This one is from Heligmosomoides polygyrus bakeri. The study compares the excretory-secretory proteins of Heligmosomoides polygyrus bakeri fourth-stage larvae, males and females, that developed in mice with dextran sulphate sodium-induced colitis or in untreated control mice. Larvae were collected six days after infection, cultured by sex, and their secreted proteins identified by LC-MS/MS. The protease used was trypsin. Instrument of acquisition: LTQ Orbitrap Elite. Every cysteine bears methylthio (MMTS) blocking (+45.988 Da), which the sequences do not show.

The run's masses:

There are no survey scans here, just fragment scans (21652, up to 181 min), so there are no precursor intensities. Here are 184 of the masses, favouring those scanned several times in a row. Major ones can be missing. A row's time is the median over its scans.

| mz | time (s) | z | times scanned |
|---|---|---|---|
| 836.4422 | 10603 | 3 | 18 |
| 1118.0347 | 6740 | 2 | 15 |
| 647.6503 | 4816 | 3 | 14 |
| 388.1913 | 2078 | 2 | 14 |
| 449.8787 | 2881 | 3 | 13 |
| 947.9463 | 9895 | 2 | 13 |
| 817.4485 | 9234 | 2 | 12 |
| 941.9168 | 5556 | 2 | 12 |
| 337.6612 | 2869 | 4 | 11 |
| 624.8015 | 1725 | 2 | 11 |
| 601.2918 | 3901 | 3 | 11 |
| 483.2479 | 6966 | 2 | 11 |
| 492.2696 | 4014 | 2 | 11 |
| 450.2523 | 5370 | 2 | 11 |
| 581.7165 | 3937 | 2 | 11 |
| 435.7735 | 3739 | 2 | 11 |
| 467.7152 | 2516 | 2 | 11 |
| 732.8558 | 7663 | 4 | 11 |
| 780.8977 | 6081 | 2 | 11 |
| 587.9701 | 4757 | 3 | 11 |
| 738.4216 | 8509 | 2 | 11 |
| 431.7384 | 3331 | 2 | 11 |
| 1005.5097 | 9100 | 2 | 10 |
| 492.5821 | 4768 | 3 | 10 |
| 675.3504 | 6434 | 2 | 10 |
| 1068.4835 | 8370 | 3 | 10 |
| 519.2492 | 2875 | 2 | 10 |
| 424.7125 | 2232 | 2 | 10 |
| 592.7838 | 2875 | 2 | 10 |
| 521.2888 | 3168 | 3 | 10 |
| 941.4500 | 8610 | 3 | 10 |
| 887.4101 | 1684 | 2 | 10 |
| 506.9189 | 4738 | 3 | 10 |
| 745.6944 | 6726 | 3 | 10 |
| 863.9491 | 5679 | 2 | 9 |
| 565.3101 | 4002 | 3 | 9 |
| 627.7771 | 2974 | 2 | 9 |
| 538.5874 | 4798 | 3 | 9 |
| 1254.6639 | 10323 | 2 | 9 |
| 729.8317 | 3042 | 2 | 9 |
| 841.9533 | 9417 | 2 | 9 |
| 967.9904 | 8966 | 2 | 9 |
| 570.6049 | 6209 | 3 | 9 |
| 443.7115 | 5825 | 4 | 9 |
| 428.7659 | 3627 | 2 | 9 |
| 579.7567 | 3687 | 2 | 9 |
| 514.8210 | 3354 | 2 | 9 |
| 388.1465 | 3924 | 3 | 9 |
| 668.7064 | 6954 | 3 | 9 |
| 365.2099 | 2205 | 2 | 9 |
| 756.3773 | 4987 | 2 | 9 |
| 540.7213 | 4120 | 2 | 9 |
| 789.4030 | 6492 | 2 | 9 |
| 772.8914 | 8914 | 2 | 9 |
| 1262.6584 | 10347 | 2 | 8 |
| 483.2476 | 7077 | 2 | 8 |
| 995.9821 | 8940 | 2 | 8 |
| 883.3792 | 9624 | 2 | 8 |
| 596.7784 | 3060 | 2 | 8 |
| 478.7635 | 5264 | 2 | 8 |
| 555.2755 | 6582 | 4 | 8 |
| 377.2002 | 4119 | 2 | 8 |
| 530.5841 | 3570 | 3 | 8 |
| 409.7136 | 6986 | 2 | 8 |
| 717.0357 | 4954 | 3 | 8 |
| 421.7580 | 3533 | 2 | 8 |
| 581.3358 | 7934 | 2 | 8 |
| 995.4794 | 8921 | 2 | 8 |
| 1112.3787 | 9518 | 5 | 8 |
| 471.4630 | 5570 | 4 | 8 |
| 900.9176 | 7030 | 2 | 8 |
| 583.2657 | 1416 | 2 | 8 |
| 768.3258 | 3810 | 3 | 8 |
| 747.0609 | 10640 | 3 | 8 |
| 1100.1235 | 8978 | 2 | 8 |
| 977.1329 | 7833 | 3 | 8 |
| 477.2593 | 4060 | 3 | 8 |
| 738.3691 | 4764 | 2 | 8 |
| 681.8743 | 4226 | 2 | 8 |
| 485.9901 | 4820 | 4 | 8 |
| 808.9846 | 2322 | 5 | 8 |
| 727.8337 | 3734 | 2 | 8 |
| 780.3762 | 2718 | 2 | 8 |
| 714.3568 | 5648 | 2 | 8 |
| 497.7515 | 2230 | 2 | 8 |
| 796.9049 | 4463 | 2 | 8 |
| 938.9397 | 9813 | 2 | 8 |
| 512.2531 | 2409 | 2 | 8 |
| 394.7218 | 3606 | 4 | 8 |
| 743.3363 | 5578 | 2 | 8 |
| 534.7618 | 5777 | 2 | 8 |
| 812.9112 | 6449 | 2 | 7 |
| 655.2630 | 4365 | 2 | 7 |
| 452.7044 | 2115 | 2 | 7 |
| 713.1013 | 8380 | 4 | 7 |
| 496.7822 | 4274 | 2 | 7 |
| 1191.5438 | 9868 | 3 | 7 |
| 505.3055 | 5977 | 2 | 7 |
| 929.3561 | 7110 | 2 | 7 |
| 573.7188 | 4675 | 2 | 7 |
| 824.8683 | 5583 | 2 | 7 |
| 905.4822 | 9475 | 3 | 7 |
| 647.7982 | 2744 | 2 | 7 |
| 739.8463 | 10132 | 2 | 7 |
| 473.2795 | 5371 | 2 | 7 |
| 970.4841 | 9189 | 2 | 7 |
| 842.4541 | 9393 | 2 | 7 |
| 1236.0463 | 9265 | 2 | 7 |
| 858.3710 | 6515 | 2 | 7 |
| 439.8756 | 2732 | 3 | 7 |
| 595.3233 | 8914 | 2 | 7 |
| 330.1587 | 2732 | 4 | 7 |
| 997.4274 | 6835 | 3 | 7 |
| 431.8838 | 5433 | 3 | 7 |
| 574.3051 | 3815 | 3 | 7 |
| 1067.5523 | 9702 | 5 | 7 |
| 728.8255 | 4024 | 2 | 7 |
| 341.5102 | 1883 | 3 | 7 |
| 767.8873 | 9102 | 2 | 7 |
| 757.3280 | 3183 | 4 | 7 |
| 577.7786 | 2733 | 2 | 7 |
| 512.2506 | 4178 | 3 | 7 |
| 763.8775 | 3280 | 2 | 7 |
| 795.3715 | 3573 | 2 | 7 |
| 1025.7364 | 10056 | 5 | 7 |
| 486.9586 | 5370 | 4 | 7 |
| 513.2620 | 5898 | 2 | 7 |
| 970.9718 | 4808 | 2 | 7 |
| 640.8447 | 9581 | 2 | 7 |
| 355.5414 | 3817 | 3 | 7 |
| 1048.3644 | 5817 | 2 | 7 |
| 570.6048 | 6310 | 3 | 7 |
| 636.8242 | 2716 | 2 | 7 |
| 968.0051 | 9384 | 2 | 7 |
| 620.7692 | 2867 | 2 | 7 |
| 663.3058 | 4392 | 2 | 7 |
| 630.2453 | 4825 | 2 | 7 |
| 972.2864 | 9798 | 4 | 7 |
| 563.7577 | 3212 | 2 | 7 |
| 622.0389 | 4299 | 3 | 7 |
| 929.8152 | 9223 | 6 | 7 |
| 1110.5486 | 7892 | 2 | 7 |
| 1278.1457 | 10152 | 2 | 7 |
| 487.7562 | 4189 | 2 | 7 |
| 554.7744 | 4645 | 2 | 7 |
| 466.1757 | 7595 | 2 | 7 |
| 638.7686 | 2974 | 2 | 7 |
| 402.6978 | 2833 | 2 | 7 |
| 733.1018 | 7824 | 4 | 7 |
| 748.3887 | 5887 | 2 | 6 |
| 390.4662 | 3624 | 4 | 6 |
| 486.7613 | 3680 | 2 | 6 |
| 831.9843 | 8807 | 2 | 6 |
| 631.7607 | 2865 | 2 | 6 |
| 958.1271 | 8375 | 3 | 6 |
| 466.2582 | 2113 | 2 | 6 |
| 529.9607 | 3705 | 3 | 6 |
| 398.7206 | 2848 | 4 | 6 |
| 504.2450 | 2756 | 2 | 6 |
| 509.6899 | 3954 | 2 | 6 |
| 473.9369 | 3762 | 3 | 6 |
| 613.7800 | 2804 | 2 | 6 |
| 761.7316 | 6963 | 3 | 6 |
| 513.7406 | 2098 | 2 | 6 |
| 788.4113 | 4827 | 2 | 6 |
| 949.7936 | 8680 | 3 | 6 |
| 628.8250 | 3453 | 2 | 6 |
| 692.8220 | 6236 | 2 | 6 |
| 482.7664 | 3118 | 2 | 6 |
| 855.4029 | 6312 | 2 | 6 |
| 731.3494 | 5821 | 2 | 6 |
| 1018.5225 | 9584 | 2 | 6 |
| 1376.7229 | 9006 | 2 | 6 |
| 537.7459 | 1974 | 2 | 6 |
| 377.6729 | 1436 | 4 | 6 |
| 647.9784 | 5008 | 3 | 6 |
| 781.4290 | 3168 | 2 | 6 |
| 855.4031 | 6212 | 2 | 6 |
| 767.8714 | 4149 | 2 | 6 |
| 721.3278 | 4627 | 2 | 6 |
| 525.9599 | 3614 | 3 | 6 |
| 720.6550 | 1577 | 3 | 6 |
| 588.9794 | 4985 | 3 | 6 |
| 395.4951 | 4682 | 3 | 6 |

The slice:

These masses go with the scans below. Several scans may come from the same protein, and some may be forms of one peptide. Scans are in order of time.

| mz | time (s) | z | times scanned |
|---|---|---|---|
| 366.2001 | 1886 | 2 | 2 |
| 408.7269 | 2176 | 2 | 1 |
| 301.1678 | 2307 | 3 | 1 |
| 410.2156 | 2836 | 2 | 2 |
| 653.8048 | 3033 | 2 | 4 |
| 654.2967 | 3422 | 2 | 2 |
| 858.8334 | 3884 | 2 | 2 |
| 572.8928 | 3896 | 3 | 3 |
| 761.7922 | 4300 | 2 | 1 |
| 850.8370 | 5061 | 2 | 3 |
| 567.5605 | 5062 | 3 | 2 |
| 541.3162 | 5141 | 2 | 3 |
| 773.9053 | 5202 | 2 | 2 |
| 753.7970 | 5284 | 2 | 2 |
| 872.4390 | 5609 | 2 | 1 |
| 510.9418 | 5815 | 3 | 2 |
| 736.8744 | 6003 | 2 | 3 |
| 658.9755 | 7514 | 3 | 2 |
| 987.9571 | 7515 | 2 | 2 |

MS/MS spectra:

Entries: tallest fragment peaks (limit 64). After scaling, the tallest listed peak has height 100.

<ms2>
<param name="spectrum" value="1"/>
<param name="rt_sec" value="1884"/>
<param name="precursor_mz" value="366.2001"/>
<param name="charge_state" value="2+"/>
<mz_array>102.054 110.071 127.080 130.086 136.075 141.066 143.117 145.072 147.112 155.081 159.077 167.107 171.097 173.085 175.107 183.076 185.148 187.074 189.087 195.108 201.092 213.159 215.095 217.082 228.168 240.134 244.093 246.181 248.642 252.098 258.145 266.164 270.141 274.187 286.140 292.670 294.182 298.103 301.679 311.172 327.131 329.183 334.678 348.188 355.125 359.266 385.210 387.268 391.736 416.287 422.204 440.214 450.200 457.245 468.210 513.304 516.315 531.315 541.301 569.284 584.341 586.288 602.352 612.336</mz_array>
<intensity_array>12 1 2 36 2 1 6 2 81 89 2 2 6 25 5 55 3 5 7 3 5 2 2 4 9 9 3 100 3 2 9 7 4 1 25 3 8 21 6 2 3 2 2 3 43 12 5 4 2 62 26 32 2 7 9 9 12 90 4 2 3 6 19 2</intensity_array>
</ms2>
Labelled peaks: y1+ +K = 147.112; y2+ +V = 246.181; y3+ +I = 359.266; y4+ +G = 416.287; y5+ +D = 531.315; y6+ +A = 602.352; y6++ = 301.679; y1-NH3+ = 130.086; y5-H2O+ = 513.304; y6-H2O+ = 584.341; b2-H2O+ = 183.076; b3-H2O+ = 298.103; b4-H2O+ = 355.125; b5-H2O+ = 468.210; a1+ = 102.054; IV internal = 213.159; ADG internal = 244.093; DGI internal = 286.140; DGIV internal = 385.210
What it could be:
* EADGIVK [98%]
Source protein: protein disulfide-isomerase (HPBE_LOCUS18372, A0A183G8Y5)

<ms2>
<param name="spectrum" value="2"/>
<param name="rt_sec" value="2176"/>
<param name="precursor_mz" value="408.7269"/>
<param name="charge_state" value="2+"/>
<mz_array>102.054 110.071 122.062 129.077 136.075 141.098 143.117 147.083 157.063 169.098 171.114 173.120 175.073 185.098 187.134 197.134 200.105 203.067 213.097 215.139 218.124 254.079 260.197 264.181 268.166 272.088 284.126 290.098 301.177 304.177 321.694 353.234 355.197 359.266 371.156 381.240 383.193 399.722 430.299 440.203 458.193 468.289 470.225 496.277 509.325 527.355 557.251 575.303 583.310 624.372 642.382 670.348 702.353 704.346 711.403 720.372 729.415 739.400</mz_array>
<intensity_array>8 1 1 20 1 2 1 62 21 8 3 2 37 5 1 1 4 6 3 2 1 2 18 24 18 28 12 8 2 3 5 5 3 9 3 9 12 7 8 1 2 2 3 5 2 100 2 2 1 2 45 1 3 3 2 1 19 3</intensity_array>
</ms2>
Labelled peaks: y2+ +LK = 260.197; y3+ +V = 359.266; y4+ +A = 430.299; y5+ +P = 527.355; y5++ = 264.181; y6+ +D = 642.382; y6++ = 321.694; y7+ +S = 729.415; b2+ +SS = 175.073; b3+ +D = 290.098; b5+ +PA = 458.193; b6+ +V = 557.251; b7+ +L = 670.348; y6-H2O+ = 624.372; y7-H2O+ = 711.403; b2-H2O+ = 157.063; b3-H2O+ = 272.088; precursor-H2O++ = 399.722; AV-CO internal = 143.117; PA internal = 169.098; AV internal = 171.114; SD internal = 203.067; PAV internal = 268.166; DPA internal = 284.126; SDPA internal = 371.156; DPAV internal = 383.193
What it could be:
* SSDPAVLK [99%]
Source protein: protein disulfide-isomerase (HPBE_LOCUS18372, A0A183G8Y5)

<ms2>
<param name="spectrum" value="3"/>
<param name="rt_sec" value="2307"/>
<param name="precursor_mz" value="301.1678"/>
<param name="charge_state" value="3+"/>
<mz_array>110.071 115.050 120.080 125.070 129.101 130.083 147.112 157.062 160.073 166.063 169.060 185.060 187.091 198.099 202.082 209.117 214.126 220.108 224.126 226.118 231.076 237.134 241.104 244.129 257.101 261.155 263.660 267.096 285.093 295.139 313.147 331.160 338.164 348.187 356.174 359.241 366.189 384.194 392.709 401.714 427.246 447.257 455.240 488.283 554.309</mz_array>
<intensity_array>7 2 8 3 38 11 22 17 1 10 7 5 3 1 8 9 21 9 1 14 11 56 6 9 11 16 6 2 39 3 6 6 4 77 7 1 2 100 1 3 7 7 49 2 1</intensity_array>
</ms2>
Labelled peaks: y1+ +K = 147.112; y2+ +N = 261.155; y3+ +S = 348.187; y4+ +V = 447.257; y7++ +HFA = 401.714; b2+ +VH = 237.134; b4+ +FA = 455.240; b5+ +V = 554.309; y1-H2O+ = 129.101; y2-NH3+ = 244.129; y3-NH3+ = 331.160; y7-H2O++ = 392.709; b3-H2O+ = 366.189; a4+ = 427.246; SN internal = 202.082; HFA internal = 356.174; Imm-H = 110.071; Imm-F = 120.080
What it could be:
* VHFAVSNK [99%]
Source protein: protein disulfide-isomerase (HPBE_LOCUS18372, A0A183G8Y5)

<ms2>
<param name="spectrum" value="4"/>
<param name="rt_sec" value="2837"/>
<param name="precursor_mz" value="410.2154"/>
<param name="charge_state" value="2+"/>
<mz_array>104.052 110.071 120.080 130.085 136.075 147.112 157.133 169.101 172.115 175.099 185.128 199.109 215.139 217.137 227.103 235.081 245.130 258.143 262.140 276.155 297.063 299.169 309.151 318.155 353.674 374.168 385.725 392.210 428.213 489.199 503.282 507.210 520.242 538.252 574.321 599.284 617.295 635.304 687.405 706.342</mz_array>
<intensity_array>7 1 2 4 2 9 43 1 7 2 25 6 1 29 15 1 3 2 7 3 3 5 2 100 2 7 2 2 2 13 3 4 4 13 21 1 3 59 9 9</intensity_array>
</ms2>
Labelled peaks: y1+ +K = 147.112; y2+ +D = 262.140; y4+ +EF = 538.252; y5+ +P = 635.304; y5++ = 318.155; y6+ +A = 706.342; y6++ = 353.674; b2+ +LA = 185.128; y1-NH3+ = 130.085; y4-H2O+ = 520.242; y5-H2O+ = 617.295; y5-H2O++ = 309.151; a2+ = 157.133; PE-CO internal = 199.109; PE internal = 227.103; PEF internal = 374.168; PEFD internal = 489.199; Imm-F = 120.080
What it could be:
* LAPEFDK [98%]
Source protein: protein disulfide-isomerase (HPBE_LOCUS18372, A0A183G8Y5)

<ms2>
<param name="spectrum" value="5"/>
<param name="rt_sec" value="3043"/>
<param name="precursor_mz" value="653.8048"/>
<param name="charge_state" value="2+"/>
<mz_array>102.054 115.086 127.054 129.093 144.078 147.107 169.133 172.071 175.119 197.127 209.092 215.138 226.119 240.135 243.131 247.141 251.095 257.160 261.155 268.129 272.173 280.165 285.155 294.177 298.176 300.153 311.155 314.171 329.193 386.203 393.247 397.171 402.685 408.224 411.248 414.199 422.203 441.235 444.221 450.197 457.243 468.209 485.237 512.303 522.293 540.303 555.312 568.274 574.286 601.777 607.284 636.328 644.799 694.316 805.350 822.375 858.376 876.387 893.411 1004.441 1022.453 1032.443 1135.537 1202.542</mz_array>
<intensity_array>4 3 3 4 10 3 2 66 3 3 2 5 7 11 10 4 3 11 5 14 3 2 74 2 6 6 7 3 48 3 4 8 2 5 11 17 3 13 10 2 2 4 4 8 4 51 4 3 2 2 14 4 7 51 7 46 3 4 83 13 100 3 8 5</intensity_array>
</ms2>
Labelled peaks: y1+ +R = 175.119; y2+ +P = 272.173; y3+ +G = 329.193; y4+ +D = 444.221; y5+ +Y = 607.284; y6+ +S = 694.316; y7+ +Q = 822.375; y8+ +A = 893.411; y9+ +E = 1022.453; y10+ +L = 1135.537; y10++ = 568.274; b2+ +NG = 172.071; b3+ +L = 285.155; b4+ +E = 414.199; b5+ +A = 485.237; y7-NH3+ = 805.350; y7-H2O++ = 402.685; y8-NH3+ = 876.387; y9-H2O+ = 1004.441; b3-NH3+ = 268.129; b4-NH3+ = 397.171; b5-NH3+ = 468.209; a2+ = 144.078; a3+ = 257.160; a4+ = 386.203; a5+ = 457.243; precursor-H2O++ = 644.799; GLE internal = 300.153; LEA internal = 314.171; AQSY internal = 450.197; Imm-E = 102.054
What it could be:
* NGLEAQSYDGPR [99%]
Source protein: protein disulfide-isomerase (HPBE_LOCUS18372, A0A183G8Y5)

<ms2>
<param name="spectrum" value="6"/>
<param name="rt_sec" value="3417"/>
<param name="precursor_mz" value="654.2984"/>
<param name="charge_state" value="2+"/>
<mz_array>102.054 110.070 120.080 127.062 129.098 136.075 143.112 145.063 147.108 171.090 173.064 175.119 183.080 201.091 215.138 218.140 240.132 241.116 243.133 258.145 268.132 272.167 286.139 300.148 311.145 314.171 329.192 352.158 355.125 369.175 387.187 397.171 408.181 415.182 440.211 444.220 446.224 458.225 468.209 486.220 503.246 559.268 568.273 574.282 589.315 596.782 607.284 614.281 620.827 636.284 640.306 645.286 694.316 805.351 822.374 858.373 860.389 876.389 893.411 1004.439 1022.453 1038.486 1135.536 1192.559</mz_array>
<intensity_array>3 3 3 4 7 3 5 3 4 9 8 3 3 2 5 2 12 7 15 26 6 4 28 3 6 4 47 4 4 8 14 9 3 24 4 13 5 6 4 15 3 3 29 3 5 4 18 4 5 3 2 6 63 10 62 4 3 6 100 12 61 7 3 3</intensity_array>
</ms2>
Compared with scan 5, this peptide measures about 0.99 Da heavier. Recurring here: that scan's y4+, y5+, y6+, y7+, y8+, y9+, y10+ and y10++. Shifted by that mass: that scan's b3+ to 286.139, b4+ to 415.182, b5+ to 486.220.
Labelled peaks: y1+ +R = 175.119; y3+ +GP = 329.192; y4+ +D = 444.220; y5+ +Y = 607.284; y6+ +S = 694.316; y7+ +Q = 822.374; y8+ +A = 893.411; y9+ +E = 1022.453; y10+ +L = 1135.536; y10++ = 568.273; y11+ +G = 1192.559; y11++ = 596.782; b3+ +N(+0.98)GL = 286.139; b4+ +E = 415.182; b5+ +A = 486.220; b6+ +Q = 614.281; y7-NH3+ = 805.351; y8-NH3+ = 876.389; y9-H2O+ = 1004.439; y10-H2O++ = 559.268; b3-H2O+ = 268.132; b4-H2O+ = 397.171; b5-H2O+ = 468.209; a2+ = 145.063; a3+ = 258.145; a4+ = 387.187; a5+ = 458.225; precursor-H2O++ = 645.286; LE-CO internal = 215.138; LE internal = 243.133; LEA internal = 314.171; Imm-E = 102.054; Imm-Y = 136.075
What it could be:
* N(+0.98)GLEAQSYDGPR [99%]
Source protein: protein disulfide-isomerase (HPBE_LOCUS18372, A0A183G8Y5)

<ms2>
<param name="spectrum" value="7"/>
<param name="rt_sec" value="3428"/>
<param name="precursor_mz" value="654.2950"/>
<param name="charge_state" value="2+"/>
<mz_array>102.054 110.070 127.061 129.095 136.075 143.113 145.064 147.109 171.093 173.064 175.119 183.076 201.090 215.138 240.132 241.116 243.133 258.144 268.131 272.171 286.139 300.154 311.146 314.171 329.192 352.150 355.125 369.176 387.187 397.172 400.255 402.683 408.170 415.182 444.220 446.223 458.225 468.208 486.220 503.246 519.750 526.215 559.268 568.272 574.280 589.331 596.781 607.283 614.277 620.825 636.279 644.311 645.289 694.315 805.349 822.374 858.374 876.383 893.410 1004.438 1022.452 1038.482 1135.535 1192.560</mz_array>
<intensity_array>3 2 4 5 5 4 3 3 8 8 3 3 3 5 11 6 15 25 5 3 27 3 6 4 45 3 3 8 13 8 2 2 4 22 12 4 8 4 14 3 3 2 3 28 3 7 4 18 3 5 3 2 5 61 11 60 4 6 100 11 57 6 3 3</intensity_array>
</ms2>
Same precursor as scan 6 and at about the same time. Recurring here: that scan's y6+, y7+, y8+, y9+, y10+, y10++, y11+ and y11++.
Labelled peaks: y1+ +R = 175.119; y2+ +P = 272.171; y3+ +G = 329.192; y4+ +D = 444.220; y5+ +Y = 607.283; y6+ +S = 694.315; y7+ +Q = 822.374; y8+ +A = 893.410; y9+ +E = 1022.452; y10+ +L = 1135.535; y10++ = 568.272; y11+ +G = 1192.560; y11++ = 596.781; b3+ +N(+0.98)GL = 286.139; b4+ +E = 415.182; b5+ +A = 486.220; b6+ +Q = 614.277; y7-NH3+ = 805.349; y7-H2O++ = 402.683; y8-NH3+ = 876.383; y9-H2O+ = 1004.438; y10-H2O++ = 559.268; b3-H2O+ = 268.131; b4-H2O+ = 397.172; b5-H2O+ = 468.208; a3+ = 258.144; a4+ = 387.187; a5+ = 458.225; precursor-H2O++ = 645.289; LE-CO internal = 215.138; LE internal = 243.133; GLE internal = 300.154; LEA internal = 314.171; Imm-E = 102.054; Imm-Y = 136.075
What it could be:
* N(+0.98)GLEAQSYDGPR [99%]
Source protein: protein disulfide-isomerase (HPBE_LOCUS18372, A0A183G8Y5)

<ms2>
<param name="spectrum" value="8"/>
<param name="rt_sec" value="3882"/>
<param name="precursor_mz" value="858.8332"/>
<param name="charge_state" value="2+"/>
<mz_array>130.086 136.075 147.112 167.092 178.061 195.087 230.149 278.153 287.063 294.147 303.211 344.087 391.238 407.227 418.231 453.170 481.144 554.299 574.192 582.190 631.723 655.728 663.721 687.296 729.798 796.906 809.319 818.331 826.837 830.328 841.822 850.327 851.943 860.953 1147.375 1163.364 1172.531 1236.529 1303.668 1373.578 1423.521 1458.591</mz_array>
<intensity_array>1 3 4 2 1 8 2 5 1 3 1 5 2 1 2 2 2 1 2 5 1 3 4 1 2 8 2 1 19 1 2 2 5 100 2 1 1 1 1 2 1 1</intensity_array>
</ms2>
Labelled peaks: y1+ +K = 147.112; y2+ +M = 278.153; y3+ +L = 391.238; y4+ +Y = 554.299; y9+ = 1236.529; y10+ +H = 1373.578; y10++ = 687.296; y12++ +HC = 830.328; b2+ +GH = 195.087; b3+ +C = 344.087; b4+ +H = 481.144; b9+ = 1163.364; b9++ = 582.190; b10++ +Y = 663.721; y1-NH3+ = 130.086; y9-CH4SO+ = 1172.531; y11-CH4SO+ = 1458.591; a2+ = 167.092; precursor-CH4SO++ = 826.837; precursor-NH3++ = 850.327; Imm-Y = 136.075
What it could be:
* GHCHM(+15.99)ENYEYLMK [95%]
Source protein: ShKT domain-containing protein (HPBE_LOCUS3711, A0A183FC18)

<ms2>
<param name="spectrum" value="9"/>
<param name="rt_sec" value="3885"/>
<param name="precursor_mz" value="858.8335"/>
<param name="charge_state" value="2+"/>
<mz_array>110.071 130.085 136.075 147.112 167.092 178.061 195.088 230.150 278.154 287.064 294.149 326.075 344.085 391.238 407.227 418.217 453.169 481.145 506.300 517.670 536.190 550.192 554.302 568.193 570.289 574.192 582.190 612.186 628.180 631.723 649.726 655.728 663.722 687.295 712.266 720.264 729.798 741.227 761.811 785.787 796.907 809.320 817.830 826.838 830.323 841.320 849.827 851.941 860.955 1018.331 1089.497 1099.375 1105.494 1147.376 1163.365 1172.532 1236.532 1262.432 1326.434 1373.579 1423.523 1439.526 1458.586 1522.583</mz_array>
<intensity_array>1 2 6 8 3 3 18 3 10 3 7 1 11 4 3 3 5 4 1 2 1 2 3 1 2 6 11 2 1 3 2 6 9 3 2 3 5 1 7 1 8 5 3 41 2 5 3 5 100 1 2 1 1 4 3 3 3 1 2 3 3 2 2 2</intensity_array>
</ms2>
The same precursor as scan 8 and at about the same time. Recurring here: scan 8's y1+, y2+, y3+, y4+, y9+, y10+, y10++ and y12++.
Labelled peaks: y1+ +K = 147.112; y2+ +M = 278.154; y3+ +L = 391.238; y4+ +Y = 554.302; y8+ = 1089.497; y9+ +M(+15.99) = 1236.532; y10+ +H = 1373.579; y10++ = 687.295; y11+ +C = 1522.583; y12++ +H = 830.323; b2+ +GH = 195.088; b3+ +C = 344.085; b4+ +H = 481.145; b5+ +M(+15.99) = 628.180; b8++ +ENY = 517.670; b9+ +E = 1163.365; b9++ = 582.190; b10+ +Y = 1326.434; b10++ = 663.722; b11+ +L = 1439.526; b11++ = 720.264; b12++ +M = 785.787; y1-NH3+ = 130.085; y9-CH4SO+ = 1172.532; y11-CH4SO+ = 1458.586; b3-H2O+ = 326.075; b9-CH4SO+ = 1099.375; b10-CH4SO+ = 1262.432; a2+ = 167.092; precursor-CH4SO++ = 826.838; precursor-H2O++ = 849.827; Imm-H = 110.071; Imm-Y = 136.075
What it could be:
* GHCHM(+15.99)ENYEYLMK [90%]
* GHCHMENYEYLM(+15.99)K [5%]
The doubt is over which residue is modified.
Source protein: ShKT domain-containing protein (HPBE_LOCUS3711, A0A183FC18)

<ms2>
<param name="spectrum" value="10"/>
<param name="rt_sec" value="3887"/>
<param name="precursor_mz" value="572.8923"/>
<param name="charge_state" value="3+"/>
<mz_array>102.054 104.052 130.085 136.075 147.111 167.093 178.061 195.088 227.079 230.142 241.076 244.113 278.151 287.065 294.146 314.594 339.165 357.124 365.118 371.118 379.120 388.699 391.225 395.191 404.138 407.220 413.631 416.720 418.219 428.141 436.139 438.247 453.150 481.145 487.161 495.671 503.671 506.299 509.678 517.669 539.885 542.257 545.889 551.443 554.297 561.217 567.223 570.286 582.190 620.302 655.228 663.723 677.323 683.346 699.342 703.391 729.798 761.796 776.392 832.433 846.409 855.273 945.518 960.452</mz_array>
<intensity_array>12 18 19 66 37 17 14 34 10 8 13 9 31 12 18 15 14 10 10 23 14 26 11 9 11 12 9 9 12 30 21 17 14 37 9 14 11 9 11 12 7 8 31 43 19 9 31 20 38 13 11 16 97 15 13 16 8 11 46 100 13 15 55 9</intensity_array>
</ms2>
Same neutral mass as scan 9, at another charge and at about the same time. Shared peaks include that scan's b2+, b4+, b8++, b9++, b10++, y1+, y2+ and y4+.
Labelled peaks: y1+ +K = 147.111; y2+ +M = 278.151; y4+ +YL = 554.297; y5+ +E = 683.346; y6+ +Y = 846.409; y7+ +N = 960.452; y11++ = 761.796; b2+ +GH = 195.088; b4+ +CH = 481.145; b4++ = 241.076; b5++ +M(+15.99) = 314.594; b7++ +EN = 436.139; b8++ +Y = 517.669; b9++ +E = 582.190; b10++ +Y = 663.723; y1-NH3+ = 130.085; y11-CH4SO++ = 729.798; a2+ = 167.093; a4+ = 453.150; precursor-NH3+++ = 567.223; Imm-E = 102.054; Imm-M = 104.052; Imm-Y = 136.075
What it could be:
* GHCHM(+15.99)ENYEYLMK [99%]
Source protein: ShKT domain-containing protein (HPBE_LOCUS3711, A0A183FC18)

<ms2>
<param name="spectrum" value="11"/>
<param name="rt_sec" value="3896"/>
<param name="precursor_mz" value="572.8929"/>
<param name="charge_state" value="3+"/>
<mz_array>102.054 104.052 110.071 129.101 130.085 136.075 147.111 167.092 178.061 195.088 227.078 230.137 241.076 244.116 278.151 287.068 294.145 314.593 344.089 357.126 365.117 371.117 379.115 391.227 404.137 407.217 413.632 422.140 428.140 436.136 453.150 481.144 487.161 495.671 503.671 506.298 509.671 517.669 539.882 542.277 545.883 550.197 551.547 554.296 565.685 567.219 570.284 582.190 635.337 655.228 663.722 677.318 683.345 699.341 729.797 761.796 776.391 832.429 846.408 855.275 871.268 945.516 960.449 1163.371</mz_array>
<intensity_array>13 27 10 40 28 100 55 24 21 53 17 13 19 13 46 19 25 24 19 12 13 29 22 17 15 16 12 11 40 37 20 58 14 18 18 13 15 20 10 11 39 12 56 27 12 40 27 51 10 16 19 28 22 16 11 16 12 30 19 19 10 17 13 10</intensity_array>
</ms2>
The same precursor as scan 10 and at about the same time. The peaks in common include that scan's b10++, y1+, y2+, y4+, y5+, y6+, y7+ and y11++.
Labelled peaks: y1+ +K = 147.111; y2+ +M = 278.151; y4+ +YL = 554.296; y5+ +E = 683.345; y6+ +Y = 846.408; y7+ +N = 960.449; y11++ = 761.796; b2+ +GH = 195.088; b3+ +C = 344.089; b4+ +H = 481.144; b4++ = 241.076; b5++ +M(+15.99) = 314.593; b6++ +E = 379.115; b7+ +N = 871.268; b7++ = 436.136; b8++ +Y = 517.669; b9+ +E = 1163.371; b9++ = 582.190; b10++ +Y = 663.722; y1-NH3+ = 130.085; y11-CH4SO++ = 729.797; a2+ = 167.092; a4+ = 453.150; precursor-NH3+++ = 567.219; Imm-E = 102.054; Imm-M = 104.052; Imm-H = 110.071; Imm-Y = 136.075
What it could be:
* GHCHM(+15.99)ENYEYLMK [99%]
Source protein: ShKT domain-containing protein (HPBE_LOCUS3711, A0A183FC18)

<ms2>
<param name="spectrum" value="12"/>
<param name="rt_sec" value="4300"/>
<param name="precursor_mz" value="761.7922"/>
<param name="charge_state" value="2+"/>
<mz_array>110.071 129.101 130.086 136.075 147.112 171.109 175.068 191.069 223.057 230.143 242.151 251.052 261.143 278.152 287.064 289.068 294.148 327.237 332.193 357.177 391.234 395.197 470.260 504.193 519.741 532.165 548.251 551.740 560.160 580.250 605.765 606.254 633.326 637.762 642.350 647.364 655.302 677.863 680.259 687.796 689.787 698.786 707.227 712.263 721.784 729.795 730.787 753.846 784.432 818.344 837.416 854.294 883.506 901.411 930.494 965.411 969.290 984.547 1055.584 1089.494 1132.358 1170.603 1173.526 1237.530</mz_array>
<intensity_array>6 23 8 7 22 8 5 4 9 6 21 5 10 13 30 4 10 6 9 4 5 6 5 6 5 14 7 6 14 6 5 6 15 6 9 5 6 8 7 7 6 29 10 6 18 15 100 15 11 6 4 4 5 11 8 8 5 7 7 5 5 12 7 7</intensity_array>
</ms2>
Compared with scan 8, the neutral mass is about 194.08 Da lighter. Recurring here: scan 8's y1+, y2+ and y3+. Moved by the same mass: scan 8's b4+ to 287.064 (b2+ here), b9+ to 969.290 (b7+ here).
Labelled peaks: y1+ +K = 147.112; y2+ +M = 278.152; y3+ +L = 391.234; y8+ = 1089.494; b2+ +CH = 287.064; b7+ = 969.290; b8+ +Y = 1132.358; y1-H2O+ = 129.101; y1-NH3+ = 130.086; precursor-CH4SO++ = 729.795; Imm-H = 110.071; Imm-Y = 136.075
What it could be:
* CHM(+15.99)ENYEYLMK [99%]
Source protein: ShKT domain-containing protein (HPBE_LOCUS3711, A0A183FC18)

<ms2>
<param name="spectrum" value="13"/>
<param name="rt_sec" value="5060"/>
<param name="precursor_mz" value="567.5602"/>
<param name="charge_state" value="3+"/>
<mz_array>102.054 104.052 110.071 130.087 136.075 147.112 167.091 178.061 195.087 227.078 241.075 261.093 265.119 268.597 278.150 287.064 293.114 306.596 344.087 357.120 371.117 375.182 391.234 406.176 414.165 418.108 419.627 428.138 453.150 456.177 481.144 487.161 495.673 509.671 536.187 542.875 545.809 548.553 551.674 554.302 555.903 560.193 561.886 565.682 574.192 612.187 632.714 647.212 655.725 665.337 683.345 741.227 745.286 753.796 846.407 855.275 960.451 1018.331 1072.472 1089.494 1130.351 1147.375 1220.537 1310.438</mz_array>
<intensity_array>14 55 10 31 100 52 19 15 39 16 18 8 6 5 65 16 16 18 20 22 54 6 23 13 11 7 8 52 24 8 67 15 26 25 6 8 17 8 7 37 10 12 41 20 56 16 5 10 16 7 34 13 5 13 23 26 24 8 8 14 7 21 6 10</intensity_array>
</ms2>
Compared with scan 8, the neutral mass is about 15.99 Da lighter. Shared peaks include that scan's b2+, b3+, b4+, y1+, y2+, y3+ and y4+. Shifted by that mass, divided by the ion's charge: scan 8's b9+ to 1147.375, b9++ to 574.192, b10++ to 655.725, y9+ to 1220.537.
Labelled peaks: y1+ +K = 147.112; y2+ +M = 278.150; y3+ +L = 391.234; y4+ +Y = 554.302; y5+ +E = 683.345; y6+ +Y = 846.407; y7+ +N = 960.451; y8+ +E = 1089.494; y9+ +M = 1220.537; y11++ +CH = 753.796; y12+++ +H = 548.553; b2+ +GH = 195.087; b3+ +C = 344.087; b4+ +H = 481.144; b4++ = 241.075; b5+ +M = 612.187; b5++ = 306.596; b6+ +E = 741.227; b6++ = 371.117; b7+ +N = 855.275; b7++ = 428.138; b8+ +Y = 1018.331; b8++ = 509.671; b9+ +E = 1147.375; b9++ = 574.192; b10+ +Y = 1310.438; b10++ = 655.725; y1-NH3+ = 130.087; y5-H2O+ = 665.337; y8-NH3+ = 1072.472; y11-NH3++ = 745.286; b7-NH3++ = 419.627; b9-NH3+ = 1130.351; b9-NH3++ = 565.682; b10-NH3++ = 647.212; a2+ = 167.091; a4+ = 453.150; precursor-NH3+++ = 561.886; YE-CO internal = 265.119; HC internal = 287.064; YE internal = 293.114; YEY internal = 456.177; Imm-E = 102.054; Imm-M = 104.052; Imm-H = 110.071; Imm-Y = 136.075
What it could be:
* GHCHMENYEYLMK [99%]
Source protein: ShKT domain-containing protein (HPBE_LOCUS3711, A0A183FC18)

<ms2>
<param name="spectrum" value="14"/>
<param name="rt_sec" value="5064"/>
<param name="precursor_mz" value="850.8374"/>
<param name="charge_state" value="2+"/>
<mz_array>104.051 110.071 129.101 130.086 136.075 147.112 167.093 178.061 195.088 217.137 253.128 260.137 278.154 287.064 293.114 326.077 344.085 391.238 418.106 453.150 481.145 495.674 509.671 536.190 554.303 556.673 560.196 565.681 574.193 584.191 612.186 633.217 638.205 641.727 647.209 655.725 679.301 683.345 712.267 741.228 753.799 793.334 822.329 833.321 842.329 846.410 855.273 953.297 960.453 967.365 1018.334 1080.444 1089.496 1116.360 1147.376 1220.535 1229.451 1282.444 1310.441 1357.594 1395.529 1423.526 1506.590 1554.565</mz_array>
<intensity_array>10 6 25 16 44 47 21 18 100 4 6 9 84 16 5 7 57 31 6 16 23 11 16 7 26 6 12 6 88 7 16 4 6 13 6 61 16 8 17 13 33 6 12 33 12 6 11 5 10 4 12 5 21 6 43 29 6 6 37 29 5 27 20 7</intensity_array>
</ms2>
Same neutral mass as scan 13, at another charge and at about the same time. Shared peaks include scan 13's y3+, y4+, y5+, y6+, y7+, y8+, y9+ and y11++.
Labelled peaks: y1+ +K = 147.112; y2+ +M = 278.154; y3+ +L = 391.238; y4+ +Y = 554.303; y5+ +E = 683.345; y6+ +Y = 846.410; y7+ +N = 960.453; y8+ +E = 1089.496; y9+ +M = 1220.535; y10+ +H = 1357.594; y10++ = 679.301; y11+ +C = 1506.590; y11++ = 753.799; y12++ +H = 822.329; b2+ +GH = 195.088; b3+ +C = 344.085; b4+ +H = 481.145; b5+ +M = 612.186; b6+ +E = 741.228; b7+ +N = 855.273; b8+ +Y = 1018.334; b8++ = 509.671; b9+ +E = 1147.376; b9++ = 574.193; b10+ +Y = 1310.441; b10++ = 655.725; b11+ +L = 1423.526; b11++ = 712.267; b12+ +M = 1554.565; y1-H2O+ = 129.101; y1-NH3+ = 130.086; b3-H2O+ = 326.077; b9-NH3++ = 565.681; b10-NH3++ = 647.209; a2+ = 167.093; a4+ = 453.150; a5+ = 584.191; a10+ = 1282.444; a11+ = 1395.529; precursor-NH3++ = 842.329; HC internal = 287.064; YE internal = 293.114; CHM internal = 418.106; Imm-M = 104.051; Imm-H = 110.071; Imm-Y = 136.075
What it could be:
* GHCHMENYEYLMK [99%]
Source protein: ShKT domain-containing protein (HPBE_LOCUS3711, A0A183FC18)

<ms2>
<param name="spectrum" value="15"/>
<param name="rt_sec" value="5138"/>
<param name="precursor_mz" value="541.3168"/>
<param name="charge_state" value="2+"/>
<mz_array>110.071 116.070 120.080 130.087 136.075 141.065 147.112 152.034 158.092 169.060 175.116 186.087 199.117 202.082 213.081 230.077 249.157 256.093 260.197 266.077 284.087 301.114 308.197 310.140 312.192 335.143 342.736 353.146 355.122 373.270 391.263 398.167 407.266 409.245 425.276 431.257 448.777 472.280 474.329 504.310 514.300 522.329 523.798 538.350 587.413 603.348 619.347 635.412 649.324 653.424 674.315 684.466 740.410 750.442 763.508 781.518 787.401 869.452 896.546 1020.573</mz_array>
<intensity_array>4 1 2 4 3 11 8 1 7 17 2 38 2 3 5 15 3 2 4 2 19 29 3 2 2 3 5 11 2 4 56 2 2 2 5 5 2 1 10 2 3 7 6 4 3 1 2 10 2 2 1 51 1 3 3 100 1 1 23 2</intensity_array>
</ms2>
Labelled peaks: y1+ +K = 147.112; y2+ +I = 260.197; y4+ +TL = 474.329; y5+ +I = 587.413; y6+ +P = 684.466; y6++ = 342.736; y7+ +P = 781.518; y7++ = 391.263; y8+ +D = 896.546; y8++ = 448.777; b2+ +AN = 186.087; b3+ +D = 301.114; b4+ +P = 398.167; y1-NH3+ = 130.087; y7-H2O+ = 763.508; b2-NH3+ = 169.060; b3-NH3+ = 284.087; a2+ = 158.092; ND-CO internal = 202.082; ND internal = 230.077; PPI internal = 308.197; DPP internal = 310.140; PIT internal = 312.192; PPIT internal = 409.245; PITL internal = 425.276; PPITL internal = 522.329; PPITLI internal = 635.412
What it could be:
* ANDPPITLIK [99%]
Source protein: protein disulfide-isomerase (HPBE_LOCUS18372, A0A183G8Y5)

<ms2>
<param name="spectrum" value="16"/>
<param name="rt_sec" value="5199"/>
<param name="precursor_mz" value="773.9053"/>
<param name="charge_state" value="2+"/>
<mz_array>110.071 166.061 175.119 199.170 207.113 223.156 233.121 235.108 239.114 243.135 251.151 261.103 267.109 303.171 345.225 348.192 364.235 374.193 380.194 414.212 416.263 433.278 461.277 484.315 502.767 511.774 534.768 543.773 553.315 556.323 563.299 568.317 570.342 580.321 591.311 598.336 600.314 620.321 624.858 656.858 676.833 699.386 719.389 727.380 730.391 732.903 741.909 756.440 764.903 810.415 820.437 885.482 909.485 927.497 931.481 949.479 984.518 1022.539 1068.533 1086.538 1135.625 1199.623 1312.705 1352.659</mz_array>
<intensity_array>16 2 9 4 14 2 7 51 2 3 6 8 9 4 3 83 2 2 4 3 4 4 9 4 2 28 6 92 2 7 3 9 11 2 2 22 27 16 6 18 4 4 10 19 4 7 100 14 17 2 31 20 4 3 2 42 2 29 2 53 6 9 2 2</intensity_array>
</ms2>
Labelled peaks: y1+ +R = 175.119; y3+ +GI = 345.225; y4+ +A = 416.263; y5+ +M(+15.99) = 563.299; y6+ +G = 620.321; y7+ +V = 719.389; y8+ +T = 820.437; y9+ +E = 949.479; y10+ +H = 1086.538; y10++ = 543.773; y11+ +I = 1199.623; y11++ = 600.314; y12+ +L = 1312.705; y12++ = 656.858; y13++ +F = 730.391; b2+ +SF = 235.108; b3+ +L = 348.192; b4+ +I = 461.277; b5+ +H = 598.336; b6+ +E = 727.380; b8+ +TV = 927.497; b9+ +G = 984.518; y6-CH4SO+ = 556.323; y8-CH4SO+ = 756.440; y9-CH4SO+ = 885.482; y10-CH4SO+ = 1022.539; y10-H2O+ = 1068.533; y10-CH4SO++ = 511.774; y10-H2O++ = 534.768; y11-CH4SO+ = 1135.625; y11-CH4SO++ = 568.317; y11-H2O++ = 591.311; y12-CH4SO++ = 624.858; b5-H2O+ = 580.321; b7-H2O+ = 810.415; b8-H2O+ = 909.485; a2+ = 207.113; a5+ = 570.342; a6+ = 699.386; precursor-CH4SO++ = 741.909; precursor-H2O++ = 764.903; IH-CO internal = 223.156; HE-CO internal = 239.114; IH internal = 251.151; HE internal = 267.109; LIH internal = 364.235; IHE internal = 380.194; Imm-H = 110.071
What it could be:
* SFLIHETVGM(+15.99)AGIR [99%]
Source protein: protein disulfide-isomerase (HPBE_LOCUS18372, A0A183G8Y5)

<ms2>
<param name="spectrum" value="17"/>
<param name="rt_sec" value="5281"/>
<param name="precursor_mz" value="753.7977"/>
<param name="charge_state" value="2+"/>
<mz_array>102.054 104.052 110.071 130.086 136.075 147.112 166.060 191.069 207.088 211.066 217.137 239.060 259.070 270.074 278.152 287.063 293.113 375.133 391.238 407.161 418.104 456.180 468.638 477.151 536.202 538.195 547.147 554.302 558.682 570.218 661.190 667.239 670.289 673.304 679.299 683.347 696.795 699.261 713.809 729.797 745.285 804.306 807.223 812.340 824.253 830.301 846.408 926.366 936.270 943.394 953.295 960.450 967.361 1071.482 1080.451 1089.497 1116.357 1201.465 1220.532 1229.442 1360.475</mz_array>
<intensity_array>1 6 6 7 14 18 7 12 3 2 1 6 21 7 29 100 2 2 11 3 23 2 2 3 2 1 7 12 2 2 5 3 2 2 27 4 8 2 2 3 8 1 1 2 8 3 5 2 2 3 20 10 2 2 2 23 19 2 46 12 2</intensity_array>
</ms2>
Relative to scan 12, this peptide measures about 15.99 Da lighter. Shared peaks include scan 12's b2+, y1+, y2+, y3+ and y8+. Moved by the same mass: that scan's b7+ to 953.295, b8+ to 1116.357.
Labelled peaks: y1+ +K = 147.112; y2+ +M = 278.152; y3+ +L = 391.238; y4+ +Y = 554.302; y5+ +E = 683.347; y6+ +Y = 846.408; y7+ +N = 960.450; y8+ +E = 1089.497; y9+ +M = 1220.532; y10++ +H = 679.299; b2+ +CH = 287.063; b3+ +M = 418.104; b4+ +E = 547.147; b5+ +N = 661.190; b6+ +Y = 824.253; b7+ +E = 953.295; b7++ = 477.151; b8+ +Y = 1116.357; b8++ = 558.682; b9+ +L = 1229.442; b10+ +M = 1360.475; y1-NH3+ = 130.086; y8-H2O+ = 1071.482; y10-H2O++ = 670.289; b6-NH3+ = 807.223; b7-NH3+ = 936.270; b7-NH3++ = 468.638; a2+ = 259.070; precursor-NH3++ = 745.285; YE internal = 293.113; MEN internal = 375.133; YEY internal = 456.180; ENYE internal = 536.202; MENY internal = 538.195; NYEY internal = 570.218; Imm-E = 102.054; Imm-M = 104.052; Imm-H = 110.071; Imm-Y = 136.075
What it could be:
* CHMENYEYLMK [99%]
Source protein: ShKT domain-containing protein (HPBE_LOCUS3711, A0A183FC18)

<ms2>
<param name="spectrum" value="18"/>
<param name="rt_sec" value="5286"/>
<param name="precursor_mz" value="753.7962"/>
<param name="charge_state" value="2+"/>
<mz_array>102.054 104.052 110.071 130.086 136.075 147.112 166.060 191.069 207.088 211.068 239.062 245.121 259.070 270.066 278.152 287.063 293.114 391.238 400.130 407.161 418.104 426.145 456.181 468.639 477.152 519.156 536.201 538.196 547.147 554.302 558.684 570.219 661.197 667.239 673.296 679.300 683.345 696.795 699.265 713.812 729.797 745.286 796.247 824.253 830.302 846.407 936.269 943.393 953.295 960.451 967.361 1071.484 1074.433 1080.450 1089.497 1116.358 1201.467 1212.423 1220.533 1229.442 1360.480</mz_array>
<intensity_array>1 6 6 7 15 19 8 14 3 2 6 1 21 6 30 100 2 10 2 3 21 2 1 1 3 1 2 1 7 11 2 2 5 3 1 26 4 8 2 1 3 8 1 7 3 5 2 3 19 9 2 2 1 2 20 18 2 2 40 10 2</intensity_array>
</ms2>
Same precursor as scan 17 and at about the same time. Recurring here: that scan's y3+, y4+, y5+, y6+, y7+, y8+, y9+ and y10++.
Labelled peaks: y1+ +K = 147.112; y2+ +M = 278.152; y3+ +L = 391.238; y4+ +Y = 554.302; y5+ +E = 683.345; y6+ +Y = 846.407; y7+ +N = 960.451; y8+ +E = 1089.497; y9+ +M = 1220.533; y10++ +H = 679.300; b2+ +CH = 287.063; b3+ +M = 418.104; b4+ +E = 547.147; b6+ +NY = 824.253; b7+ +E = 953.295; b7++ = 477.152; b8+ +Y = 1116.358; b8++ = 558.684; b9+ +L = 1229.442; b10+ +M = 1360.480; y1-NH3+ = 130.086; y8-H2O+ = 1071.484; b7-NH3+ = 936.269; b7-NH3++ = 468.639; b9-NH3+ = 1212.423; a2+ = 259.070; precursor-NH3++ = 745.286; YE internal = 293.114; ENYE internal = 536.201; MENY internal = 538.196; NYEY internal = 570.219; Imm-E = 102.054; Imm-M = 104.052; Imm-H = 110.071; Imm-Y = 136.075
What it could be:
* CHMENYEYLMK [99%]
Source protein: ShKT domain-containing protein (HPBE_LOCUS3711, A0A183FC18)

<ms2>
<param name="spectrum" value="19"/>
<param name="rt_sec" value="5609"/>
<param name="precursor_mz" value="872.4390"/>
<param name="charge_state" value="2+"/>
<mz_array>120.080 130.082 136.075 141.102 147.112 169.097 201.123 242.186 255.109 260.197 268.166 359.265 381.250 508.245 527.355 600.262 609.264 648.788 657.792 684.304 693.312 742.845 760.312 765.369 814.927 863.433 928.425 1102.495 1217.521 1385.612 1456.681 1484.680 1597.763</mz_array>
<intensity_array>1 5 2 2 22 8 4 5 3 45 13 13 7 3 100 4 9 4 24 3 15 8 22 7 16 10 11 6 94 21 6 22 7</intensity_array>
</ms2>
Against scan 2, the neutral mass is about 927.42 Da heavier. Shared peaks include that scan's y2+, y3+ and y5+. Shifted by that mass: scan 2's b2+ to 1102.495 (b9+ here), b3+ to 1217.521 (b10+ here), b5+ to 1385.612 (b12+ here), b6+ to 1484.680 (b13+ here), b7+ to 1597.763 (b14+ here).
Labelled peaks: y1+ +K = 147.112; y2+ +L = 260.197; y3+ +V = 359.265; y5+ +PA = 527.355; y14++ = 814.927; b6+ = 765.369; b7+ +Y = 928.425; b9+ +SS = 1102.495; b10+ +D = 1217.521; b10++ = 609.264; b11++ +P = 657.792; b12+ +A = 1385.612; b12++ = 693.312; b13+ +V = 1484.680; b13++ = 742.845; b14+ +L = 1597.763; y2-H2O+ = 242.186; b2-NH3+ = 255.109; b10-H2O++ = 600.262; b11-H2O++ = 648.788; b12-H2O++ = 684.304; a13+ = 1456.681; precursor-H2O++ = 863.433; PA-CO internal = 141.102; PA internal = 169.097; PAV internal = 268.166; PAVL internal = 381.250; Imm-F = 120.080; Imm-Y = 136.075
What it could be:
* DRFQFAYSSDPAVLK [99%]
Source protein: protein disulfide-isomerase (HPBE_LOCUS18372, A0A183G8Y5)

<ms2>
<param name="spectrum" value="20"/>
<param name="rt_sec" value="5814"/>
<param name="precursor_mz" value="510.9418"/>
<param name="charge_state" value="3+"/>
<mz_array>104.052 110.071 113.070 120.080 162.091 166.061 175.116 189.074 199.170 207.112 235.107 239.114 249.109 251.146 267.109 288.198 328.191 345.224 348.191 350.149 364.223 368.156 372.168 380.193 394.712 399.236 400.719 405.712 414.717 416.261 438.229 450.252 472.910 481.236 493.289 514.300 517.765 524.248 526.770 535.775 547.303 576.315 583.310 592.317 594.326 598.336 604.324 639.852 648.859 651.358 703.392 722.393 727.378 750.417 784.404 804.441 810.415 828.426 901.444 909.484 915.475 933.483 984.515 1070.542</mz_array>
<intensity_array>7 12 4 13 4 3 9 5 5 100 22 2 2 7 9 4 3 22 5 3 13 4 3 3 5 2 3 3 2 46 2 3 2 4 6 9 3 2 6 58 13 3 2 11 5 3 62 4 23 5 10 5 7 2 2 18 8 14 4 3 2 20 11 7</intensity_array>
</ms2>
Against scan 16, the neutral mass is about 15.99 Da lighter. The peaks in common include that scan's b2+, b3+, b5+, b6+, b9+, y3+ and y4+. Moved by the same mass: that scan's y5+ to 547.303, y6+ to 604.324, y7+ to 703.392, y8+ to 804.441, y9+ to 933.483.
Labelled peaks: y3+ +GIR = 345.224; y4+ +A = 416.261; y5+ +M = 547.303; y6+ +G = 604.324; y7+ +V = 703.392; y8+ +T = 804.441; y9+ +E = 933.483; y10+ +H = 1070.542; y10++ = 535.775; y11++ +I = 592.317; y12++ +L = 648.859; y13++ +F = 722.393; b2+ +SF = 235.107; b3+ +L = 348.191; b5+ +IH = 598.336; b6+ +E = 727.378; b7+ +T = 828.426; b7++ = 414.717; b9+ +VG = 984.515; y4-NH3+ = 399.236; y9-H2O+ = 915.475; y10-H2O++ = 526.770; y11-H2O++ = 583.310; y12-H2O++ = 639.852; b7-H2O+ = 810.415; b7-H2O++ = 405.712; b8-H2O+ = 909.484; a2+ = 207.112; HE-CO internal = 239.114; HE internal = 267.109; HET-H2O internal = 350.149; HET internal = 368.156; IHE internal = 380.193; Imm-M = 104.052; Imm-H = 110.071; Imm-F = 120.080
What it could be:
* SFLIHETVGMAGIR [99%]
Source protein: protein disulfide-isomerase (HPBE_LOCUS18372, A0A183G8Y5)

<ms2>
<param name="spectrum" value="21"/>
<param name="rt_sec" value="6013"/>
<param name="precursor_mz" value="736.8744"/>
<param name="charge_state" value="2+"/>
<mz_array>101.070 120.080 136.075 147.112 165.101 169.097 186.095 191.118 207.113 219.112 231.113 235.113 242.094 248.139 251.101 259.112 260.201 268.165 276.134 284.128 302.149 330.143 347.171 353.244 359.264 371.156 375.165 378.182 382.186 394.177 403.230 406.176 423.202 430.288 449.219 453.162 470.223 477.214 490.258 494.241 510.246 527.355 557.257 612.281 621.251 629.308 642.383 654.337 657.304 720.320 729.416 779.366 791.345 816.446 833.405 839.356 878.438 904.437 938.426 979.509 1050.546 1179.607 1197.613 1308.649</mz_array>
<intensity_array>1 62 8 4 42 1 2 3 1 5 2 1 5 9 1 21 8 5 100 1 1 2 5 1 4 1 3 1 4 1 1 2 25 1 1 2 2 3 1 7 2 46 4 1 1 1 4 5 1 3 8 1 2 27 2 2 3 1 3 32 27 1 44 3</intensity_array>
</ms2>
Compared with scan 19, the neutral mass is about 271.13 Da lighter. Recurring here: that scan's y1+, y3+ and y5+. Moved by the same mass: scan 19's b6+ to 494.241 (b4+ here), b7+ to 657.304 (b5+ here).
Labelled peaks: y1+ +K = 147.112; y3+ +VL = 359.264; y5+ +PA = 527.355; y6+ +D = 642.383; y7+ +S = 729.416; y8+ +S = 816.446; y9+ +Y = 979.509; y9++ = 490.258; y10+ +A = 1050.546; y11+ +F = 1197.613; b2+ +FQ = 276.134; b3+ +F = 423.202; b4+ +A = 494.241; b5+ +Y = 657.304; y11-H2O+ = 1179.607; y12-H2O++ = 654.337; b3-NH3+ = 406.176; b4-NH3+ = 477.214; a2+ = 248.139; a5+ = 629.308; PA internal = 169.097; FA-CO internal = 191.118; FA internal = 219.112; YS internal = 251.101; PAV internal = 268.165; QFA internal = 347.171; SDPA internal = 371.156; YSSD internal = 453.162; Imm-Q = 101.070; Imm-F = 120.080; Imm-Y = 136.075
What it could be:
* FQFAYSSDPAVLK [99%]
Source protein: protein disulfide-isomerase (HPBE_LOCUS18372, A0A183G8Y5)

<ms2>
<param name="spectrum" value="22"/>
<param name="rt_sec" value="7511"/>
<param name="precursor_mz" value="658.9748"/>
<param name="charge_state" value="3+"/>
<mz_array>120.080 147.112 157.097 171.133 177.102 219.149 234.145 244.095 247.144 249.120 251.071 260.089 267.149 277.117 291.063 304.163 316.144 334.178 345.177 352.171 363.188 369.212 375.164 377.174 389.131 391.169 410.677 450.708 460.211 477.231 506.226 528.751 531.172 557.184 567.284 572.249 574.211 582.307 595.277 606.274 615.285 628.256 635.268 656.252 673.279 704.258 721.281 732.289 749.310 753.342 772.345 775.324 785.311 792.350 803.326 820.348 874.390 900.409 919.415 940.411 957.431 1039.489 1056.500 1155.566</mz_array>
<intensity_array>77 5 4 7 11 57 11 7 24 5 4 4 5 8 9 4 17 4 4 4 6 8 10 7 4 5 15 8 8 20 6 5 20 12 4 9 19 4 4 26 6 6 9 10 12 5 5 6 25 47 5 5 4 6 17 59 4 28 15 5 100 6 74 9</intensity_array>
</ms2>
Labelled peaks: y1+ +K = 147.112; y2+ +S = 234.145; y3+ +E = 363.188; y4+ +N = 477.231; y5+ +E = 606.274; y6+ +F = 753.342; y6++ = 377.174; y7+ +F = 900.409; y7++ = 450.708; y8+ +G = 957.431; y9+ +V = 1056.500; y9++ = 528.751; y10+ +V = 1155.566; b2+ +FV = 247.144; b3+ +S = 334.178; b5+ +GD = 506.226; b6+ +E = 635.268; b7+ +N = 749.310; b8+ +A = 820.348; b9+ +V = 919.415; y3-H2O+ = 345.177; y8-NH3+ = 940.411; b7-NH3+ = 732.289; b8-NH3+ = 803.326; a2+ = 219.149; a8+ = 792.350; VG internal = 157.097; EN internal = 244.095; SGD internal = 260.089; FE internal = 277.117; VGF internal = 304.163; SGDE internal = 389.131; Imm-F = 120.080
What it could be:
* FVSGDENAVVGFFENESK [99%]
Source protein: protein disulfide-isomerase (HPBE_LOCUS18372, A0A183G8Y5)

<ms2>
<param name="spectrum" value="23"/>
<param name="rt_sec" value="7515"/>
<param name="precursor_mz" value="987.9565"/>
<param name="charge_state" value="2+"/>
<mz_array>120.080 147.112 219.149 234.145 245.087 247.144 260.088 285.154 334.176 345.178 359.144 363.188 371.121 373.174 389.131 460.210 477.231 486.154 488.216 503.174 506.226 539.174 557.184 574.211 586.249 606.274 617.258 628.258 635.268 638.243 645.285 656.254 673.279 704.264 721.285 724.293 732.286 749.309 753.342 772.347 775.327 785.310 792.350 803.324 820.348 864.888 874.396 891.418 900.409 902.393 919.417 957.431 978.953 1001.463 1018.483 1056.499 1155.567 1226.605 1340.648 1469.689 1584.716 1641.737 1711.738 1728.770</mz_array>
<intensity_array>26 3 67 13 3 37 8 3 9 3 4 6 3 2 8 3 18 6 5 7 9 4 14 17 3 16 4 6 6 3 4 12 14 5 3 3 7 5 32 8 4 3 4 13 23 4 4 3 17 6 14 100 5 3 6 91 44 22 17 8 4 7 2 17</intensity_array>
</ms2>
Same neutral mass as scan 22, in a different charge state and at about the same time. The peaks in common include that scan's y3+, y4+, y5+, y6+, y7+, y8+, y9+ and y10+.
Labelled peaks: y1+ +K = 147.112; y2+ +S = 234.145; y3+ +E = 363.188; y4+ +N = 477.231; y5+ +E = 606.274; y6+ +F = 753.342; y7+ +F = 900.409; y8+ +G = 957.431; y9+ +V = 1056.499; y10+ +V = 1155.567; y11+ +A = 1226.605; y12+ +N = 1340.648; y13+ +E = 1469.689; y14+ +D = 1584.716; y15+ +G = 1641.737; y16+ +S = 1728.770; y16++ = 864.888; b2+ +FV = 247.144; b3+ +S = 334.176; b5+ +GD = 506.226; b6+ +E = 635.268; b7+ +N = 749.309; b8+ +A = 820.348; b9+ +V = 919.417; b10+ +V = 1018.483; y3-H2O+ = 345.178; y16-NH3+ = 1711.738; b5-H2O+ = 488.216; b6-H2O+ = 617.258; b7-NH3+ = 732.286; b8-NH3+ = 803.324; b9-NH3+ = 902.393; b10-NH3+ = 1001.463; a2+ = 219.149; a8+ = 792.350; a9+ = 891.418; precursor-H2O++ = 978.953; SGD internal = 260.088; NAV internal = 285.154; SGDE internal = 389.131; Imm-F = 120.080
What it could be:
* FVSGDENAVVGFFENESK [99%]
Source protein: protein disulfide-isomerase (HPBE_LOCUS18372, A0A183G8Y5)

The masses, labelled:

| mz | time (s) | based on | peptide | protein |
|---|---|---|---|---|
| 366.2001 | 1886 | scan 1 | EADGIVK | protein disulfide-isomerase (A0A183G8Y5) |
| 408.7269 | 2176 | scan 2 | SSDPAVLK | protein disulfide-isomerase (A0A183G8Y5) |
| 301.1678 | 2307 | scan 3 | VHFAVSNK | protein disulfide-isomerase (A0A183G8Y5) |
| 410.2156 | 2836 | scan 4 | LAPEFDK | protein disulfide-isomerase (A0A183G8Y5) |
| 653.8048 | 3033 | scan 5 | NGLEAQSYDGPR | protein disulfide-isomerase (A0A183G8Y5) |
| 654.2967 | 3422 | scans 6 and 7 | N(+0.98)GLEAQSYDGPR | protein disulfide-isomerase (A0A183G8Y5) |
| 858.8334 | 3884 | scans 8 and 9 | GHCHM(+15.99)ENYEYLMK | ShKT domain-containing protein (A0A183FC18) |
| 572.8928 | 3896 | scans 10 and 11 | GHCHM(+15.99)ENYEYLMK | ShKT domain-containing protein (A0A183FC18) |
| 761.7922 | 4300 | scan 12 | CHM(+15.99)ENYEYLMK | ShKT domain-containing protein (A0A183FC18) |
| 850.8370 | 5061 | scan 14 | GHCHMENYEYLMK | ShKT domain-containing protein (A0A183FC18) |
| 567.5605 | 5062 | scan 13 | GHCHMENYEYLMK | ShKT domain-containing protein (A0A183FC18) |
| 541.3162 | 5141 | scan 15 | ANDPPITLIK | protein disulfide-isomerase (A0A183G8Y5) |
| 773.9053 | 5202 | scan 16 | SFLIHETVGM(+15.99)AGIR | protein disulfide-isomerase (A0A183G8Y5) |
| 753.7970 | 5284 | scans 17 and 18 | CHMENYEYLMK | ShKT domain-containing protein (A0A183FC18) |
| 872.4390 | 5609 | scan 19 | DRFQFAYSSDPAVLK | protein disulfide-isomerase (A0A183G8Y5) |
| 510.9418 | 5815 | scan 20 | SFLIHETVGMAGIR | protein disulfide-isomerase (A0A183G8Y5) |
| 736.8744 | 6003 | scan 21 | FQFAYSSDPAVLK | protein disulfide-isomerase (A0A183G8Y5) |
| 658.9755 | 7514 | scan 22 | FVSGDENAVVGFFENESK | protein disulfide-isomerase (A0A183G8Y5) |
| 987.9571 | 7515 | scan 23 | FVSGDENAVVGFFENESK | protein disulfide-isomerase (A0A183G8Y5) |

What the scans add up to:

- Scans 1, 2, 3, 4, 5, 6, 7, 15, 16, 19, 20, 21, 22 and 23: 10 peptides of protein disulfide-isomerase (HPBE_LOCUS18372, A0A183G8Y5). These scans cover residues 10-16, 23-32, 58-76, 98-115, 129-143, 181-194 and 241-248 of its 432 residues.
- Scans 8, 9, 10, 11, 12, 13, 14, 17 and 18: 2 peptides of ShKT domain-containing protein (HPBE_LOCUS3711, A0A183FC18). These scans cover residues 40-52 of its 66 residues.